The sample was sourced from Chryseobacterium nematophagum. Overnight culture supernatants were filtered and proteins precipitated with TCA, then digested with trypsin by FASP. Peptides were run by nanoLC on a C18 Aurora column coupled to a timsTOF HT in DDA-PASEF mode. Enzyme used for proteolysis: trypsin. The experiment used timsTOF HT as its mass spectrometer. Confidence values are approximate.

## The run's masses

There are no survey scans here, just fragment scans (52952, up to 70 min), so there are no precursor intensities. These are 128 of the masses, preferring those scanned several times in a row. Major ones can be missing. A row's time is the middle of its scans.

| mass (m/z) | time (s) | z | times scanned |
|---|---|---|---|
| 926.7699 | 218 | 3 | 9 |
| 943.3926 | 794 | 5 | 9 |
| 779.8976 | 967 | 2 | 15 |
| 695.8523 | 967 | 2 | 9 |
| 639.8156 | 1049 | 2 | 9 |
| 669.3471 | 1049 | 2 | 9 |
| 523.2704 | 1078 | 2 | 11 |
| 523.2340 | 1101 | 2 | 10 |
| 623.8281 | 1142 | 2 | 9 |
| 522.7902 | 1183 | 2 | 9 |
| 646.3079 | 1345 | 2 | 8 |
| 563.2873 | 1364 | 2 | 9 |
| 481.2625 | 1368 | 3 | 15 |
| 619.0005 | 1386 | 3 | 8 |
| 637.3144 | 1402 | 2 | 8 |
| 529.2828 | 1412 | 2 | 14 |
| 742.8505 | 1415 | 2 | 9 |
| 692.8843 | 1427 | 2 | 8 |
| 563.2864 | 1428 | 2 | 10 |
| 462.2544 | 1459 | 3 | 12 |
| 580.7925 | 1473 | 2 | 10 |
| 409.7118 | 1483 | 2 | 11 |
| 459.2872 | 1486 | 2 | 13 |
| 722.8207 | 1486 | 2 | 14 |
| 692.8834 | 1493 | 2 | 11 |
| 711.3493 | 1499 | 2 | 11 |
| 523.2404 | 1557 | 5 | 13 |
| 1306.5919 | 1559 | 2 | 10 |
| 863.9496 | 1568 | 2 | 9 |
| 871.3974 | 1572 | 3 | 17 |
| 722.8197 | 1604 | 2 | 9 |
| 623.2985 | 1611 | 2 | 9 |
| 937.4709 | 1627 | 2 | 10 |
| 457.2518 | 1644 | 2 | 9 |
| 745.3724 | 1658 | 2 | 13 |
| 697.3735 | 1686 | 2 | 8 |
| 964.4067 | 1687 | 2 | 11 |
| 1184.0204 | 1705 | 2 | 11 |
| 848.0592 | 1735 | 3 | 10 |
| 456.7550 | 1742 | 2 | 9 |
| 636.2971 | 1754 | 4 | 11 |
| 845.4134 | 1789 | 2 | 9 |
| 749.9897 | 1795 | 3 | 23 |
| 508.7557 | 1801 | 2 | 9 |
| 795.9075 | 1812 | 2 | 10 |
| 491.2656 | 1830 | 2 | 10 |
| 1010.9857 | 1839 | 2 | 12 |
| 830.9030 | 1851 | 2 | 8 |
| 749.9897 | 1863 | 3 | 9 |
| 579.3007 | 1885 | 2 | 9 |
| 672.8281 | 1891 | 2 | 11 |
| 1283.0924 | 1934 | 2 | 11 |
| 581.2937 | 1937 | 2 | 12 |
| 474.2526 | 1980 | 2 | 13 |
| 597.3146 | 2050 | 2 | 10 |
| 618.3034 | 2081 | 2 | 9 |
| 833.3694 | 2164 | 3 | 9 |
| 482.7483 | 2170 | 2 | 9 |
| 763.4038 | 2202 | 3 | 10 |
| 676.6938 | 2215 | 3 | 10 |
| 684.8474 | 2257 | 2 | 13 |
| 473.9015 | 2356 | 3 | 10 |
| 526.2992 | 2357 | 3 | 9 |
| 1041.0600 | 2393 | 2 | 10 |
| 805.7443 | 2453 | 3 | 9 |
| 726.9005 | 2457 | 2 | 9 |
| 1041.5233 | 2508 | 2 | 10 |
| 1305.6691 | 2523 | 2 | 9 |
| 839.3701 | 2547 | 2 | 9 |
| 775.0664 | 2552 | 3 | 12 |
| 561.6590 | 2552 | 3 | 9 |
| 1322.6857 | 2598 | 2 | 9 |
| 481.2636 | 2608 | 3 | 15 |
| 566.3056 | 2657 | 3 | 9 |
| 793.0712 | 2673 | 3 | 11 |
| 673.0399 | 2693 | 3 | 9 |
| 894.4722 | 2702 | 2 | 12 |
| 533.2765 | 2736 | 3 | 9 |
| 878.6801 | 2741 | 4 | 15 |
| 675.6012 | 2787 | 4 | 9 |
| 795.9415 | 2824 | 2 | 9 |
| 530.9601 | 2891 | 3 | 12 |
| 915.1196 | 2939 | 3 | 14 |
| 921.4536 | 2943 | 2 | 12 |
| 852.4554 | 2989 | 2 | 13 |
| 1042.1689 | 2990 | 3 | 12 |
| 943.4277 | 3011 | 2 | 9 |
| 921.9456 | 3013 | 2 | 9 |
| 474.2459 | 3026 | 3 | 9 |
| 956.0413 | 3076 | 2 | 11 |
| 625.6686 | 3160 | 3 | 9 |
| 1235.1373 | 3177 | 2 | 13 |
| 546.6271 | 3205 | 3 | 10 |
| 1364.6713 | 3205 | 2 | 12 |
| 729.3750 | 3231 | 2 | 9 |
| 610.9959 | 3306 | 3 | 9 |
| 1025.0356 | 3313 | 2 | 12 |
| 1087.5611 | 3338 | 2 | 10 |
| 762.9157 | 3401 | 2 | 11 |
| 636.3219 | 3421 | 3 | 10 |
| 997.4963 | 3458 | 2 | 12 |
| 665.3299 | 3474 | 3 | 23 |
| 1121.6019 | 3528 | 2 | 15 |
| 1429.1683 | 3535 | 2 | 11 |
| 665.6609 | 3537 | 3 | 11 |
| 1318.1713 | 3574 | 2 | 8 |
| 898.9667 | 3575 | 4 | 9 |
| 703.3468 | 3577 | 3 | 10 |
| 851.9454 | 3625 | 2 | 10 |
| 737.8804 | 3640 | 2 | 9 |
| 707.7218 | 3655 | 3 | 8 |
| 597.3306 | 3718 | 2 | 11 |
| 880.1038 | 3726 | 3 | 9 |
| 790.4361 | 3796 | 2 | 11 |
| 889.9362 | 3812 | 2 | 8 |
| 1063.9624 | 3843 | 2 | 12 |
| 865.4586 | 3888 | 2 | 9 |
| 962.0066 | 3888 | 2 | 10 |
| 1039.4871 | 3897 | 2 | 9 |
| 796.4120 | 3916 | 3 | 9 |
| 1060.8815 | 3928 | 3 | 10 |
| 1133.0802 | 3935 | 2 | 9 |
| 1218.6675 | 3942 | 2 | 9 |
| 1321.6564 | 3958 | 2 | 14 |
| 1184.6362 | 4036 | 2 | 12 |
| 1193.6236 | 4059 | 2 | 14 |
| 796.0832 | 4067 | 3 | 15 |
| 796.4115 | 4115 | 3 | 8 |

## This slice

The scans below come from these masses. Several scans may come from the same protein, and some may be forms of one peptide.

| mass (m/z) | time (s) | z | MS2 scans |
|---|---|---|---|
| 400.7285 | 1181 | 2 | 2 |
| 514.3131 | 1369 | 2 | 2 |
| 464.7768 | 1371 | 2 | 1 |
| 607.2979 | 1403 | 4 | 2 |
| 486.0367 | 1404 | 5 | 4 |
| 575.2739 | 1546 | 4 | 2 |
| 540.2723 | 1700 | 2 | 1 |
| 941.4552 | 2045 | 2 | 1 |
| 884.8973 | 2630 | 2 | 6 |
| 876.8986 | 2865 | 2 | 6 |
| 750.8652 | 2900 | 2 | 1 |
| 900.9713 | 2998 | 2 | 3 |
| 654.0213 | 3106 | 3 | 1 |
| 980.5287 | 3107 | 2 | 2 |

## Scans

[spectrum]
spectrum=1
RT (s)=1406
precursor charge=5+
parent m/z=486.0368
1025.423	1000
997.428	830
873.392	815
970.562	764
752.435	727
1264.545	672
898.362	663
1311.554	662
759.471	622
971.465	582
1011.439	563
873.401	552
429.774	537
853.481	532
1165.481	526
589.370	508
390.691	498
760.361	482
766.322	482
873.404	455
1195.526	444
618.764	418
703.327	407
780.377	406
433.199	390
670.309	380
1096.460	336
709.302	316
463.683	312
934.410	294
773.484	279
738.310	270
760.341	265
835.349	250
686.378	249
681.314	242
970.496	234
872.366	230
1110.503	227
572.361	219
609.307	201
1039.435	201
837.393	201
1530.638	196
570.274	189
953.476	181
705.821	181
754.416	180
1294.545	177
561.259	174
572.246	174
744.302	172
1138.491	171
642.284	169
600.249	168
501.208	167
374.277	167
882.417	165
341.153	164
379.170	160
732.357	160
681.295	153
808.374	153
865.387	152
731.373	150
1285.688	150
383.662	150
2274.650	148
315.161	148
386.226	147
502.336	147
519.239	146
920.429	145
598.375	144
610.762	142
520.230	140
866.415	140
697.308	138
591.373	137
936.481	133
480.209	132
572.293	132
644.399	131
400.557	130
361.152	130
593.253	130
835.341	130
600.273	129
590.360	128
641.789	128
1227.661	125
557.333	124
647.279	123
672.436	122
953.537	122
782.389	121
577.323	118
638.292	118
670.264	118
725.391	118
Best candidate: VGGDRDAHGC(+57.02)IGSAGYTYSQVKK
Match confidence: firm, 99%
Alternatives: n/a
Interpreted peaks:
y3 374.277
b9^2 433.199
int. TYSQ 480.209
y4 502.336
y5 589.370
b6 600.273
b13^2 641.789
b19^3 642.284
b15-NH3^2 697.308
b15^2 705.821
y6 752.435
a8 780.377
b8 808.374
a9 837.393
y7 853.481
b9 865.387
y18^2 971.465
a10 997.428
b10 1025.423
b11 1138.491
b12 1195.526
b13-H2O 1264.545

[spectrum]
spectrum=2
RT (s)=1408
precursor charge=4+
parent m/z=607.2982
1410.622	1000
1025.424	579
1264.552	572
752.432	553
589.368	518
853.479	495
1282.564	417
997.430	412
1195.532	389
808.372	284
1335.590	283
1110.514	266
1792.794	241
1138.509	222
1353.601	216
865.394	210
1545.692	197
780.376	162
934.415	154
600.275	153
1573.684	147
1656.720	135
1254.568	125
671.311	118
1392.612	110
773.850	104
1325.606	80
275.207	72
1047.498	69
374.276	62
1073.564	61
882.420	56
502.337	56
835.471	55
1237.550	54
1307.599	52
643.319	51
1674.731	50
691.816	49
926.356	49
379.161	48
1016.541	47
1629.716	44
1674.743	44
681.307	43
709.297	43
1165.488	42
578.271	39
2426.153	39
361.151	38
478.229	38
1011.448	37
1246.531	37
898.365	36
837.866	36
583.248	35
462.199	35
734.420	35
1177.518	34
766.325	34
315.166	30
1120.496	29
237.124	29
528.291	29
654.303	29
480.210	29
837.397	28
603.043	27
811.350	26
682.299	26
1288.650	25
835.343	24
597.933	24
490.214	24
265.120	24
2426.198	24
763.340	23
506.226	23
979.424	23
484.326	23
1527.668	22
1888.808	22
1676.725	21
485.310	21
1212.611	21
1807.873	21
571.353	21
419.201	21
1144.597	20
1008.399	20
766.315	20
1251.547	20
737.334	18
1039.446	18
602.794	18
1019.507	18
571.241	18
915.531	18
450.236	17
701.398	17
Same neutral mass as scan 1, at another charge and at about the same time. The peaks in common include that scan's b10, b11, b12, y3, y4, y5, y6 and y7.
Best candidate: VGGDRDAHGC(+57.02)IGSAGYTYSQVKK
Match confidence: firm, 99%
Alternatives: n/a
Interpreted peaks:
int. YT-CO 237.124
int. YT 265.120
y2 275.207
int. SQV 315.166
int. YSQ-H2O 361.151
y3 374.276
int. YSQ 379.161
int. YSQV 478.229
int. TYSQ 480.210
y4-H2O 484.326
y4-NH3 485.310
y4 502.337
y5-H2O 571.353
b6-NH3 583.248
y5 589.368
b6 600.275
p-H2O^4 602.794
p-NH3^4 603.043
a7 643.319
b7 671.311
y6-H2O 734.420
y6 752.432
a8 780.376
b8 808.372
y7-H2O 835.471
a9 837.397
b17^2 837.866
y7 853.479
b9 865.394
a10 997.430
b10-NH3 1008.399
y8 1016.541
b10 1025.424
y9 1073.564
a11 1110.514
b11-H2O 1120.496
b11 1138.509
y10 1144.597
b12-H2O 1177.518
b12 1195.532
a13 1254.568
b13-H2O 1264.552
b13 1282.564
y12 1288.650
a14 1325.606
b14-H2O 1335.590
b14 1353.601
b15-H2O 1392.612
b15 1410.622
a16 1545.692
b16 1573.684
b17-H2O 1656.720
b17 1674.731
p 2426.153

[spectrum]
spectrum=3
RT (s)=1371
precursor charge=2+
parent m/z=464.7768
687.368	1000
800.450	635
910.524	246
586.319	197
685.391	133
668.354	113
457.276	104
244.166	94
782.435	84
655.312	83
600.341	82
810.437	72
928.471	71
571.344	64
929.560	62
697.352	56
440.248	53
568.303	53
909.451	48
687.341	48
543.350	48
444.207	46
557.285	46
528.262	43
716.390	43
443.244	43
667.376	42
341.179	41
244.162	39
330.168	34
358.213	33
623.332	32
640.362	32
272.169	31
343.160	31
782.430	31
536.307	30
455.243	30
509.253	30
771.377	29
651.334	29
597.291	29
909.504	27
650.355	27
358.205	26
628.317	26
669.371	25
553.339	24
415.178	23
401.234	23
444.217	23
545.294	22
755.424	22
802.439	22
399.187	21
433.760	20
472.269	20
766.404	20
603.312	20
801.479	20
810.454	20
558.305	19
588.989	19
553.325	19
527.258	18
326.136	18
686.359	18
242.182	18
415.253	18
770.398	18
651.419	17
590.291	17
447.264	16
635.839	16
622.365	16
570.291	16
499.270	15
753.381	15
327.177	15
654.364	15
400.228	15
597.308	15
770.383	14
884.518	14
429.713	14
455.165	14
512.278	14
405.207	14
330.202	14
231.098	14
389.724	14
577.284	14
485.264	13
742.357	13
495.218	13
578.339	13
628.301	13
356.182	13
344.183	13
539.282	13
Best candidate: KLTEVNPK
Match confidence: firm, 99%
Alternatives: n/a
Interpreted peaks:
int. TE 231.098
b2 242.182
y2 244.166
int. TEV 330.168
y3-NH3 341.179
int. EVN 343.160
y6^2 344.183
y3 358.205
y4-NH3 440.248
int. TEVN 444.207
b4-NH3 455.243
y4 457.276
b4 472.269
a5 543.350
b5-H2O 553.339
y5-H2O 568.303
b5 571.344
y5 586.319
b6-H2O 667.376
b6-NH3 668.354
b6 685.391
y6 687.368
b7 782.435
y7 800.450

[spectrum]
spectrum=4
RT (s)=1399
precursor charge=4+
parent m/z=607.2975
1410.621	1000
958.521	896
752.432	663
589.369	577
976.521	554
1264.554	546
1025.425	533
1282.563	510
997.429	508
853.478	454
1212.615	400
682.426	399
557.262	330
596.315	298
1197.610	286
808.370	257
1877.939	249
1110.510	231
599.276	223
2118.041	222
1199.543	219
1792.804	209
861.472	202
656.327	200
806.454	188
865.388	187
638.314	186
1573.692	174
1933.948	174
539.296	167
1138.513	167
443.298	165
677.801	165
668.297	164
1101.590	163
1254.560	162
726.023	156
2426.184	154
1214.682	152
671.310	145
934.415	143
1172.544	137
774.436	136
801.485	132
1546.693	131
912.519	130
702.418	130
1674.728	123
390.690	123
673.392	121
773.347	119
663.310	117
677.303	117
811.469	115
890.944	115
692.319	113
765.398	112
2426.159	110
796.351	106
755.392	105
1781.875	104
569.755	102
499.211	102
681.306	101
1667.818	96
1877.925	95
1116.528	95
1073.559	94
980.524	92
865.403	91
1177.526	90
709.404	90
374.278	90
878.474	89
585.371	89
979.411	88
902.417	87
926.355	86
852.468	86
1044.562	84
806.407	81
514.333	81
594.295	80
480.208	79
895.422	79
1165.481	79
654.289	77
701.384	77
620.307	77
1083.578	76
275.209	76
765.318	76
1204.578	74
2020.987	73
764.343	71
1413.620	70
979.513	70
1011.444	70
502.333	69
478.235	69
The same precursor as scan 2 and at about the same time. Shared peaks include scan 2's b17, y2, y3, y4, y5, y6, y7 and y9.
Best candidate: VGGDRDAHGC(+57.02)IGSAGYTYSQVKK
Match confidence: firm, 99%
Alternatives: n/a
Interpreted peaks:
y2 275.209
y3 374.278
int. TYSQ 480.208
y4 502.333
b11^2 569.755
y5 589.369
b7-NH3 654.289
b14-H2O^2 668.297
b7 671.310
b14^2 677.303
b14^2 isotope 677.801
y13^2 701.384
y6 752.432
b8 808.370
y7 853.478
b9 865.388
a10 997.429
b10 1025.425
y9 1073.559
a11 1110.510
b11 1138.513
b12-H2O 1177.526
a13 1254.560
b13-H2O 1264.554
b13 1282.563
b15 1410.621
b16 1573.692
b17 1674.728
p 2426.159

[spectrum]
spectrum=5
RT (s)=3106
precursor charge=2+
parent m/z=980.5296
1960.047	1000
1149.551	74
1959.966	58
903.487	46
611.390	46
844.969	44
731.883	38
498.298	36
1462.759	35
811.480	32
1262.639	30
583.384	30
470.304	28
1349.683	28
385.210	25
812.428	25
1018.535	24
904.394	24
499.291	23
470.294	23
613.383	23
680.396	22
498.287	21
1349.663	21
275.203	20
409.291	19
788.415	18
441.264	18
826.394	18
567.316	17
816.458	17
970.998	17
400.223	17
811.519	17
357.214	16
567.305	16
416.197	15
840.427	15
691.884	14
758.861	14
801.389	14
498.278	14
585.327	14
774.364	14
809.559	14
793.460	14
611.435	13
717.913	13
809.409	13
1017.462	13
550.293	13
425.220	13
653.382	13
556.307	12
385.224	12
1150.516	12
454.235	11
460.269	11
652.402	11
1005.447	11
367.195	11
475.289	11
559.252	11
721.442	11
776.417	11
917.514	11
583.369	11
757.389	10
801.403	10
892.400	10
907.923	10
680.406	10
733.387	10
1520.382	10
Best candidate: VGDLIISLMDSNNKDVVK
Match confidence: firm, 99%
Alternatives: n/a
Interpreted peaks:
a4 357.214
b4-H2O 367.195
b4 385.210
y4 460.269
a5 470.294
b5 498.287
b7-H2O 680.396
y13^2 731.883
y14^2 788.415
b8 811.480
y7 816.458
y15^2 844.969
y8 903.487
y9 1018.535
y10 1149.551
y11 1262.639
y12 1349.663
y13 1462.759
p 1960.047

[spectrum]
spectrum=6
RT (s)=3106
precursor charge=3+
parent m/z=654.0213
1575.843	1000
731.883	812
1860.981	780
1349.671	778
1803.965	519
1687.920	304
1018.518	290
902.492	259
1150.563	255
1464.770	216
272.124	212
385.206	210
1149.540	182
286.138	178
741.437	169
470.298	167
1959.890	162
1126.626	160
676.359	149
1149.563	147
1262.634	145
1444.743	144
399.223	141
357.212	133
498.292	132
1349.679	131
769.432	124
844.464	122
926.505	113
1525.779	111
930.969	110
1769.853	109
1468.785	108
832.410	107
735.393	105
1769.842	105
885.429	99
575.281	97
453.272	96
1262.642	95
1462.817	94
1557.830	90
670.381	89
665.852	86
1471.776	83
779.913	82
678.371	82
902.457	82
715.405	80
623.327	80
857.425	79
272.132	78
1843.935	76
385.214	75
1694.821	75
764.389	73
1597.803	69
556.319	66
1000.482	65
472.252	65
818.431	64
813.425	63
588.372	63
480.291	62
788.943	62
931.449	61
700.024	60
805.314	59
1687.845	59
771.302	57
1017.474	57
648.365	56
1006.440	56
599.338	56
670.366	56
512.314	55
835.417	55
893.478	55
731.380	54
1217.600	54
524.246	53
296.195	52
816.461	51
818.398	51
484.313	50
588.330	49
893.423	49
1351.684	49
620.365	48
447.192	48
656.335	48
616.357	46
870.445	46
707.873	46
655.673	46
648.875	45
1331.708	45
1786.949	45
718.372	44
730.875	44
Same neutral mass as scan 5, in a different charge state and at about the same time. Shared peaks include scan 5's b4, b5, y7, y9, y10, y11, y12 and y13^2.
Best candidate: VGDLIISLMDSNNKDVVK
Match confidence: firm, 99%
Alternatives: n/a
Interpreted peaks:
b3 272.124
int. GDL 286.138
a4 357.212
b4 385.206
int. GDLI 399.223
int. SLMD 447.192
a5 470.298
b5-H2O 480.291
b5 498.292
y10^2 575.281
y5 588.372
y13^2 731.883
y14-NH3^2 779.913
y7 816.461
y16-H2O^2 893.478
y16^2 902.492
y9 1018.518
y10 1149.563
y11 1262.642
y12 1349.671
y13-H2O 1444.743
y14-H2O 1557.830
y14 1575.843
b15-H2O 1597.803
y16-NH3 1786.949
y16 1803.965
y17-NH3 1843.935
y17 1860.981

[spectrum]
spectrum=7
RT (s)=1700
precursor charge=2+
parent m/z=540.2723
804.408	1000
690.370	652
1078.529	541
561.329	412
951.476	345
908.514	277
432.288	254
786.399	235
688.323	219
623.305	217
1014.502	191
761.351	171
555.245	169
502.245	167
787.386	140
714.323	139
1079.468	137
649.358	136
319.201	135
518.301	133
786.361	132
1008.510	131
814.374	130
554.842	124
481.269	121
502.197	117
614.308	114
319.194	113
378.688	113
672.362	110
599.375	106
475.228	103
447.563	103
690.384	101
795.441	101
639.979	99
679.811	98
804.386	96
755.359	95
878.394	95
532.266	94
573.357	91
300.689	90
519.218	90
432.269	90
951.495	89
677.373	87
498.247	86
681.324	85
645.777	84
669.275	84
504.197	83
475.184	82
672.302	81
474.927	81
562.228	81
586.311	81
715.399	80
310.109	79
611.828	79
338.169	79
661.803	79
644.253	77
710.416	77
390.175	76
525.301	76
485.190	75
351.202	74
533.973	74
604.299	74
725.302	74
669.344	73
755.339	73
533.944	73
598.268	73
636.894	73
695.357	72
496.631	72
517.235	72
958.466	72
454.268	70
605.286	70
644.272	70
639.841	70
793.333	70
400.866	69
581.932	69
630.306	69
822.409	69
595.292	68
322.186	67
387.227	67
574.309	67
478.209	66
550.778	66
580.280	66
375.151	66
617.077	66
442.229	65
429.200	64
Best candidate: AGFNEELATK
Match confidence: firm, 99%
Alternatives: n/a
Interpreted peaks:
y3 319.194
b4 390.175
y4 432.288
b5-NH3 502.197
b5 519.218
y5 561.329
y6-H2O 672.362
y6 690.370
b7 761.351
y7-H2O 786.399
y7-NH3 787.386
y7 804.408
b8-H2O 814.374
y8 951.476
y9 1008.510

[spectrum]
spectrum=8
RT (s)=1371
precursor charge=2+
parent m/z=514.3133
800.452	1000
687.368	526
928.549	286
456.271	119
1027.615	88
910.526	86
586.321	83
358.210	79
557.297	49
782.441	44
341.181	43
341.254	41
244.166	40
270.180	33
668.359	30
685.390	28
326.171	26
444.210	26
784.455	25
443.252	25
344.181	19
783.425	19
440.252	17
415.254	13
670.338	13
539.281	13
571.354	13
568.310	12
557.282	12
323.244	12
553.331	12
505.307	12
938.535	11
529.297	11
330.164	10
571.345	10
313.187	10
Compared with scan 3, this peptide measures about 99.07 Da heavier. Recurring here: that scan's y2, y3, y5, y6 and y7. Shifted by that mass: that scan's b2 to 341.254 (b3 here), b4 to 571.345 (b5 here), b6 to 784.455 (b7 here).
Best candidate: VKLTEVNPK
Match confidence: firm, 99%
Alternatives: n/a
Interpreted peaks:
y2 244.166
b3-H2O 323.244
int. LTE-H2O 326.171
int. TEV 330.164
y3-NH3 341.181
b3 341.254
int. LTE 344.181
y3 358.210
y4-NH3 440.252
int. LTEV 443.252
int. TEVN 444.210
p-H2O^2 505.307
b5-H2O 553.331
y5-H2O 568.310
b5 571.345
y5 586.321
y6-NH3 670.338
y6 687.368
y7-H2O 782.441
y7-NH3 783.425
b7 784.455
y7 800.452
y8-H2O 910.526
y8 928.549
p 1027.615

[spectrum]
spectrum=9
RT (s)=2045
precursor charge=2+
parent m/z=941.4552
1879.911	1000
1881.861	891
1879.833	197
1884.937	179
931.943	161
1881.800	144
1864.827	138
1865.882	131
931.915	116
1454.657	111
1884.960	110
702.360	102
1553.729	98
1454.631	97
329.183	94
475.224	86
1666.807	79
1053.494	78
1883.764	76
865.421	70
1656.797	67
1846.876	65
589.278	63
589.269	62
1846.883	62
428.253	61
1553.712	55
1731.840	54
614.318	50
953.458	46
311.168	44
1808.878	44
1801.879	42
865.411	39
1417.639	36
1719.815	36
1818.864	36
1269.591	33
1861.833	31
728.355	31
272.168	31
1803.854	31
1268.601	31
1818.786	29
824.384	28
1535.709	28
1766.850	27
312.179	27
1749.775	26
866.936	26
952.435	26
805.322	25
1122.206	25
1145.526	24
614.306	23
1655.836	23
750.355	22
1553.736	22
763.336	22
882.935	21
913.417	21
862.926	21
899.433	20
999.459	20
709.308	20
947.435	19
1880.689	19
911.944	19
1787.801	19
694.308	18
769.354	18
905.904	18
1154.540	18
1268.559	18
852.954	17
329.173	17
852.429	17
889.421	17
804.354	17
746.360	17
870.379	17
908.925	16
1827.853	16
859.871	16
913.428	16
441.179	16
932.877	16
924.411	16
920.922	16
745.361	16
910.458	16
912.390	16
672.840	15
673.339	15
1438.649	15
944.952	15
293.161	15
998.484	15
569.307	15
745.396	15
Best candidate: NTLVGENTTSYLNGENR
Match confidence: firm, 99%
Alternatives: n/a
Interpreted peaks:
b3-H2O 311.168
b3 329.183
b4 428.253
y4 475.224
y5 589.269
b6 614.318
y6 702.360
b7 728.355
y7 865.421
b9-NH3 913.428
y8 952.435
b10-H2O 999.459
y9 1053.494
y10 1154.540
y11 1268.601
y13 1454.657
y14-H2O 1535.709
y14 1553.712
y15 1666.807

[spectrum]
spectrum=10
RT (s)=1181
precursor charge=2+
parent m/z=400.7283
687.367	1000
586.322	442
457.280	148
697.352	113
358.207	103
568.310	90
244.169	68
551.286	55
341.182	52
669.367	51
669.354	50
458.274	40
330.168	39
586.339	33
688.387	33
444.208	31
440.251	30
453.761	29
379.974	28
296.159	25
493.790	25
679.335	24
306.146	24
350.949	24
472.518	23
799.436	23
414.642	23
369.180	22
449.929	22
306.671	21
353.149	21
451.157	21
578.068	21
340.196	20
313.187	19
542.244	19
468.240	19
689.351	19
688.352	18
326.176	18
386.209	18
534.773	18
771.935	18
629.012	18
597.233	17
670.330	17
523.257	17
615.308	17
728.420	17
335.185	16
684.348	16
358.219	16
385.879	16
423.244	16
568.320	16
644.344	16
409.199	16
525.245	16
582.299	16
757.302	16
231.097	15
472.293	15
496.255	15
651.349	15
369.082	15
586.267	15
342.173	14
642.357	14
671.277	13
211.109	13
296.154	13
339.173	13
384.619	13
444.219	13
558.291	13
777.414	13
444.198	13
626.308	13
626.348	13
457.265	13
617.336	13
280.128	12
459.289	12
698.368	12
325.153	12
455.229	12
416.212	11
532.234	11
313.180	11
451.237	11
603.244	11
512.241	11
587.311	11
Compared with scan 3, the neutral mass is about 128.10 Da lighter. Shared peaks include scan 3's y2, y3, y4, y5 and y6.
Best candidate: LTEVNPK
Match confidence: firm, 99%
Alternatives: n/a
Interpreted peaks:
int. TE 231.097
y2 244.169
b3-H2O 326.176
int. TEV 330.168
y6-H2O^2 335.185
y3-H2O 340.196
y3-NH3 341.182
y3 358.207
y4-NH3 440.251
int. TEVN 444.208
y4 457.280
y5-H2O 568.310
y5 586.322
y6-H2O 669.354
y6-NH3 670.330
y6 687.367

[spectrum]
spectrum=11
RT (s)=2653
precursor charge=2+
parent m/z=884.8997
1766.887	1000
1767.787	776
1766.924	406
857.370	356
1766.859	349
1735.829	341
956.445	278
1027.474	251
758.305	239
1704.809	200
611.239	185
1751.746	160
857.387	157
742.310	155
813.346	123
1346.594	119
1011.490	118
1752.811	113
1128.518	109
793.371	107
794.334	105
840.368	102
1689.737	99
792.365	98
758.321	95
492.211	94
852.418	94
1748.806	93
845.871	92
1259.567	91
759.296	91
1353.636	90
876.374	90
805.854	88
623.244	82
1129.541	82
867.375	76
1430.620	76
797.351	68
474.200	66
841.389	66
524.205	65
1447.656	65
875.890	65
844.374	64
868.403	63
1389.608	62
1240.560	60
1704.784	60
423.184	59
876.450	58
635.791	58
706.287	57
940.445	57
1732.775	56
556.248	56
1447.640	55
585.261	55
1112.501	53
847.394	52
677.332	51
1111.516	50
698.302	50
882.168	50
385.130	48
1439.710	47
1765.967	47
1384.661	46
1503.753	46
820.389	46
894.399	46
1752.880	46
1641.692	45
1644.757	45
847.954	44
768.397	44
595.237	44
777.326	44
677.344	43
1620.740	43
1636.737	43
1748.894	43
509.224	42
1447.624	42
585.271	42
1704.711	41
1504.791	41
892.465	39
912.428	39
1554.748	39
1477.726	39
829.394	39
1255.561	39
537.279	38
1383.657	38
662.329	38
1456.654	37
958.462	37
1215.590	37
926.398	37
Best candidate: ASYTSMTAVVFSDDM(+15.99)K
Match confidence: firm, 99%
Alternatives: n/a
Interpreted peaks:
b4 423.184
b5-H2O 492.211
y4 524.205
y10-NH3^2 556.248
y5 611.239
b6-H2O 623.244
b7 742.310
y6 758.305
y7-CH4SO 793.371
y14-NH3^2 797.351
y14^2 805.854
b8 813.346
y15-H2O^2 840.368
y7 857.370
p-H2O^2 875.890
p-NH3^2 876.374
b9-H2O 894.399
b9 912.428
y8 956.445
b10 1011.490
y9 1027.474
y10-NH3 1111.516
y10 1128.518
y11 1259.567
y12 1346.594
y13-CH4SO 1383.657
y13-CH4SO isotope 1384.661
y13-NH3 1430.620
y13 1447.640

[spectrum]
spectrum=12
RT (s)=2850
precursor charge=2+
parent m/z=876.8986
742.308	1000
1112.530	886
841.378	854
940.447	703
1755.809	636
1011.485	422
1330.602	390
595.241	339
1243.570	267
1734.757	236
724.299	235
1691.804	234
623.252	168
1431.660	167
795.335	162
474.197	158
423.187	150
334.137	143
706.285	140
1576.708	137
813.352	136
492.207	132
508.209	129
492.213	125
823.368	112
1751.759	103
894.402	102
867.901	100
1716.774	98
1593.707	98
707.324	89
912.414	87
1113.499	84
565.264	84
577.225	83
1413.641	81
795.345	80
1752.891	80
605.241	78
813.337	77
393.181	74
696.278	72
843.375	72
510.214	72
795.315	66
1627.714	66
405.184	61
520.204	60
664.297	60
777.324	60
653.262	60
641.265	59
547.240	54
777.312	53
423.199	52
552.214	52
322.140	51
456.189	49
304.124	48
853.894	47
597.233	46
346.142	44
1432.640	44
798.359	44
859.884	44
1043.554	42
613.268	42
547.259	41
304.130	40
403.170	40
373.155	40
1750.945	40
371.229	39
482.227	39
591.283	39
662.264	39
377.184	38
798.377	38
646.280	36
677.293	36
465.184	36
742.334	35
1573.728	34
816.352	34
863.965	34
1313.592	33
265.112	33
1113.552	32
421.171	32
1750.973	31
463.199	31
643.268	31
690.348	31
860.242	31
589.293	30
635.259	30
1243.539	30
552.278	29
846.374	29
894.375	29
Compared with scan 11, the neutral mass is about 16.00 Da lighter. Shared peaks include scan 11's b4, b7, b8, b9 and b10. Moved by the same mass: that scan's y4 to 508.209, y5 to 595.241, y7 to 841.378, y8 to 940.447, y10 to 1112.530.
Best candidate: ASYTSMTAVVFSDDMK
Match confidence: firm, 99%
Alternatives: n/a
Interpreted peaks:
b3-H2O 304.130
b3 322.140
int. TAVV 371.229
y3 393.181
b4-H2O 405.184
b4 423.187
a5 482.227
b5-H2O 492.207
y4 508.209
b5 510.214
y5-H2O 577.225
y5 595.241
a6 613.268
b6-H2O 623.252
b6 641.265
y13-H2O^2 707.324
b7-H2O 724.299
b7 742.308
b8-H2O 795.335
b8 813.352
y7-H2O 823.368
y7 841.378
p-H2O^2 867.901
b9-H2O 894.402
b9 912.414
y8 940.447
b10 1011.485
y10 1112.530
y11 1243.570
y12-NH3 1313.592
y12 1330.602
y13-H2O 1413.641
y13 1431.660
y14-H2O 1576.708

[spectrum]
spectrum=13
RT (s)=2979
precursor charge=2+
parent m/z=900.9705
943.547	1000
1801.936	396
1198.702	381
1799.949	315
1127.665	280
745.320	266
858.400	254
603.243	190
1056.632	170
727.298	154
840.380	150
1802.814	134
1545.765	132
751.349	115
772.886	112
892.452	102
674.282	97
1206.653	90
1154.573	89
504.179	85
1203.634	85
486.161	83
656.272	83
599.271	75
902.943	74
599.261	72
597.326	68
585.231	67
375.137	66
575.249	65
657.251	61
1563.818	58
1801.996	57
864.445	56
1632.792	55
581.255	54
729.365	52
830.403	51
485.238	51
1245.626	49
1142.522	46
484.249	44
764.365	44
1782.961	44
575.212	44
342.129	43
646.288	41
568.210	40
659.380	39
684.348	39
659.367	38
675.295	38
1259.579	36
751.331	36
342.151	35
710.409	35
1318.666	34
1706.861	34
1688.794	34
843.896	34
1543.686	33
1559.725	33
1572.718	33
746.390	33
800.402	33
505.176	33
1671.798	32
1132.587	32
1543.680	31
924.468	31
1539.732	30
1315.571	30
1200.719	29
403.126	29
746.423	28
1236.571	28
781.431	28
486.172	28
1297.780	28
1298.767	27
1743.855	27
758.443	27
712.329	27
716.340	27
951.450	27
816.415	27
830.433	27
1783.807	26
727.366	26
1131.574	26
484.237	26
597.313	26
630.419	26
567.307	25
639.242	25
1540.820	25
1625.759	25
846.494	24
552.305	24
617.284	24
Best candidate: EMNEVAAIPTDVAIISK
Match confidence: firm, 99%
Alternatives: n/a
Interpreted peaks:
b3 375.137
b4-H2O 486.161
b4 504.179
a5 575.249
b5-H2O 585.231
int. PTDVAI 597.326
b5 603.243
y6 630.419
a6 646.288
b6-H2O 656.272
b6-NH3 657.251
b6 674.282
b7-H2O 727.298
b7 745.320
a8 830.403
b8-H2O 840.380
y8 846.494
b8 858.400
p-NH3^2 892.452
y9 943.547
y10 1056.632
y11 1127.665
y12 1198.702
y13 1297.780
Likely co-fragmented peptide: IGSPEDPSNFVNAVIDK (2+), giving b6 599.271, y7 758.443, y11 1203.634, y12 1318.666

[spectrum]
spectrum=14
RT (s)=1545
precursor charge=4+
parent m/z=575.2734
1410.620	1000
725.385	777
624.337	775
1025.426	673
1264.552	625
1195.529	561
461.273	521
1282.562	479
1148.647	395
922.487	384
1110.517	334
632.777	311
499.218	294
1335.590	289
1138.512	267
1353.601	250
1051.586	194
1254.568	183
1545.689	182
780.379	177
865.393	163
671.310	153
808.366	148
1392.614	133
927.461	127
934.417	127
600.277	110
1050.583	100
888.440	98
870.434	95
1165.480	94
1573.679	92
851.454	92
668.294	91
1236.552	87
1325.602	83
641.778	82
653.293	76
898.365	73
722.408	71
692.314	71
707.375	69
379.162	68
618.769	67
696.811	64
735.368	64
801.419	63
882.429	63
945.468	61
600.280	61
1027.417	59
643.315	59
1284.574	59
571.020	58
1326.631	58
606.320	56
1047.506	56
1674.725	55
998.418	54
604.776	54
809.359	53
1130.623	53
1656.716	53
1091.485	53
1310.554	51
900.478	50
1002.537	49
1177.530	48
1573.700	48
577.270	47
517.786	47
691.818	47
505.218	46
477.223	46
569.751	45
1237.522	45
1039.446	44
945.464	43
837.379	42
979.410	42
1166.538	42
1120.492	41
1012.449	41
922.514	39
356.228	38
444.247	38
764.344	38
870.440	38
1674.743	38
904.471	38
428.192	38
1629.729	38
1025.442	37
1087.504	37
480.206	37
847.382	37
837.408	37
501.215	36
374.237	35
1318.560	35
Compared with scan 1, this peptide measures about 128.08 Da lighter. Recurring here: scan 1's b6, b8, b9, b10, b11, b12 and b13^2. Moved by the same mass: that scan's y6 to 624.337 (y5 here), y7 to 725.385 (y6 here).
Best candidate: VGGDRDAHGC(+57.02)IGSAGYTYSQVK
Match confidence: firm, 99%
Alternatives: n/a
Interpreted peaks:
y3-H2O 356.228
y3 374.237
int. YSQ 379.162
b13^3 428.192
y4-NH3 444.247
y4 461.273
b11^2 569.751
p-NH3^4 571.020
b6 600.277
y5-H2O 606.320
y5 624.337
b13-H2O^2 632.777
b13^2 641.778
a7 643.315
b7-H2O 653.293
b14-H2O^2 668.294
b7 671.310
b15-H2O^2 696.811
y6-H2O 707.375
y6 725.385
a8 780.379
b8 808.366
b9-H2O 847.382
b9 865.393
y7-H2O 870.434
y7 888.440
y8-H2O 927.461
y8 945.468
b10 1025.426
y21-NH3^2 1091.485
a11 1110.517
b11-H2O 1120.492
b11 1138.512
b12-H2O 1177.530
b12 1195.529
a13 1254.568
b13-H2O 1264.552
b13 1282.562
a14 1325.602
b14-H2O 1335.590
b14 1353.601
b15-H2O 1392.614
b15 1410.620
a16 1545.689
b16 1573.679
b17-H2O 1656.716
b17 1674.725

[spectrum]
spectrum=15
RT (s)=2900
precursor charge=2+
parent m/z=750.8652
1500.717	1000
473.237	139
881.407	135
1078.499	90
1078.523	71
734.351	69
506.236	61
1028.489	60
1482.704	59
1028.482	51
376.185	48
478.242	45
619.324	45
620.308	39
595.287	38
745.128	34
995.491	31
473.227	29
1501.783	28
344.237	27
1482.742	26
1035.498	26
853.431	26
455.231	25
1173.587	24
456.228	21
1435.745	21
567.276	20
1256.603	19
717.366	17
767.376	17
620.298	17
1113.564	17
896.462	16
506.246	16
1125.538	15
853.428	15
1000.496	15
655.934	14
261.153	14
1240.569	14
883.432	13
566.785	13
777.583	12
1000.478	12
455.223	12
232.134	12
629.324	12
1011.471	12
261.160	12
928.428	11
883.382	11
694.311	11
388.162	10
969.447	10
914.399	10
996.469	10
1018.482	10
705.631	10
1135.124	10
Best candidate: THLGMLNNFPNDK
Match confidence: good, 90%
Alternatives: n/a
Interpreted peaks:
y3 376.185
y4-H2O 455.223
y4 473.237
b9-NH3^2 506.236
b11^2 620.298
y5 620.308
y6 734.351
b7 767.376
a9 1000.496
b9-NH3 1011.471
b9 1028.489
b10 1125.538
p 1500.717

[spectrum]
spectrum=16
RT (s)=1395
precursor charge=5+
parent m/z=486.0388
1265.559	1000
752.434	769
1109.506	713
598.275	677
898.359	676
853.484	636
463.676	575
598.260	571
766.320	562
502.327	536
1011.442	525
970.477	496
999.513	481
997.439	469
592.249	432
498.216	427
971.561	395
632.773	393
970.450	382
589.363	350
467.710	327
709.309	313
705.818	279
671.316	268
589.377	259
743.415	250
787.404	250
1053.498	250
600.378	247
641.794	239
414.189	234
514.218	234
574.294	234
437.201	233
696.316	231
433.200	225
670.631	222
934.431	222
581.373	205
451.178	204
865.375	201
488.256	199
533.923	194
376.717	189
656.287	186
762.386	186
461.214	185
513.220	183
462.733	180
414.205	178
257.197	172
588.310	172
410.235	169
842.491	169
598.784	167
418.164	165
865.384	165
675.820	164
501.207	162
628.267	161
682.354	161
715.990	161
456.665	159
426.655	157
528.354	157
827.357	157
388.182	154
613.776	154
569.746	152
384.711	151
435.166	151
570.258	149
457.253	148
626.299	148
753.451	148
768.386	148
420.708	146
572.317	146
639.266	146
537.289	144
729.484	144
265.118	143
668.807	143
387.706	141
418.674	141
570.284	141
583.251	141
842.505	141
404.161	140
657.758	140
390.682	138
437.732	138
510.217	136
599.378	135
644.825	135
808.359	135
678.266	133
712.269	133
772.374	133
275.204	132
Same neutral mass as scan 4, in a different charge state and at about the same time. The peaks in common include scan 4's b8, b9, b11^2, y2, y4, y5, y6 and y7.
Best candidate: VGGDRDAHGC(+57.02)IGSAGYTYSQVKK
Match confidence: firm, 99%
Alternatives: n/a
Interpreted peaks:
y2-H2O 257.197
y2 275.204
y6^2 376.717
b9^2 433.200
y4 502.327
b10^2 513.220
y9^2 537.289
b11^2 569.746
b6-NH3 583.251
y5 589.363
b12^2 598.260
b13-H2O^2 632.773
b13^2 641.794
y12^2 644.825
b7 671.316
b15^2 705.818
y6 752.434
y14-H2O^2 772.374
b8 808.359
y7 853.484
b9 865.384
y8-NH3 999.513

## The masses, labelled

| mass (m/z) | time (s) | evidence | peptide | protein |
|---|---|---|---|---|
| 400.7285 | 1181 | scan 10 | LTEVNPK | Uncharacterized protein (A0A3M7L968) |
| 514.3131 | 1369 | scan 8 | VKLTEVNPK | Uncharacterized protein (A0A3M7L968) |
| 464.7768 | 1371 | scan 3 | KLTEVNPK | Uncharacterized protein (A0A3M7L968) |
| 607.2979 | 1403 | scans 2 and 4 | VGGDRDAHGC(+57.02)IGSAGYTYSQVKK | Uncharacterized protein (A0A3M7L968) |
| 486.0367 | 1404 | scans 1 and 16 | VGGDRDAHGC(+57.02)IGSAGYTYSQVKK | Uncharacterized protein (A0A3M7L968) |
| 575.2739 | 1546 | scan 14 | VGGDRDAHGC(+57.02)IGSAGYTYSQVK | Uncharacterized protein (A0A3M7L968) |
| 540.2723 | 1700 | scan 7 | AGFNEELATK | YCII-related domain-containing protein (A0A3M7LGI5) |
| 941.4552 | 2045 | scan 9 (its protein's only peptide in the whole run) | NTLVGENTTSYLNGENR | DUF4252 domain-containing protein (A0A3M7L650) (rests on one peptide) |
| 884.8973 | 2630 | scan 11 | ASYTSMTAVVFSDDM(+15.99)K | Uncharacterized protein (A0A3M7L968) |
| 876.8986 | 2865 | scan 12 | ASYTSMTAVVFSDDMK | Uncharacterized protein (A0A3M7L968) |
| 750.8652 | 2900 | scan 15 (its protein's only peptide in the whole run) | THLGMLNNFPNDK | NAD(P)/FAD-dependent oxidoreductase (A0A3M7LCM7) (rests on one peptide) |
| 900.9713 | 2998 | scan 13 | EMNEVAAIPTDVAIISK | Protein glutaminase domain-containing protein (A0A3M7L8S4) |
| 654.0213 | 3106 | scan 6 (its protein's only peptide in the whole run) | VGDLIISLMDSNNKDVVK | Uncharacterized protein (A0A3M7L9Q6) (rests on one peptide) |
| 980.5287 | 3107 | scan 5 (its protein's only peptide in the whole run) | VGDLIISLMDSNNKDVVK | Uncharacterized protein (A0A3M7L9Q6) (rests on one peptide) |

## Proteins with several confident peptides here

- Scans 1, 2, 3, 4, 8, 10, 11, 12, 14 and 16: 6 peptides of Uncharacterized protein (D1632_12990, A0A3M7L968). These scans cover residues 21-43 and 53-77 of its 128 residues.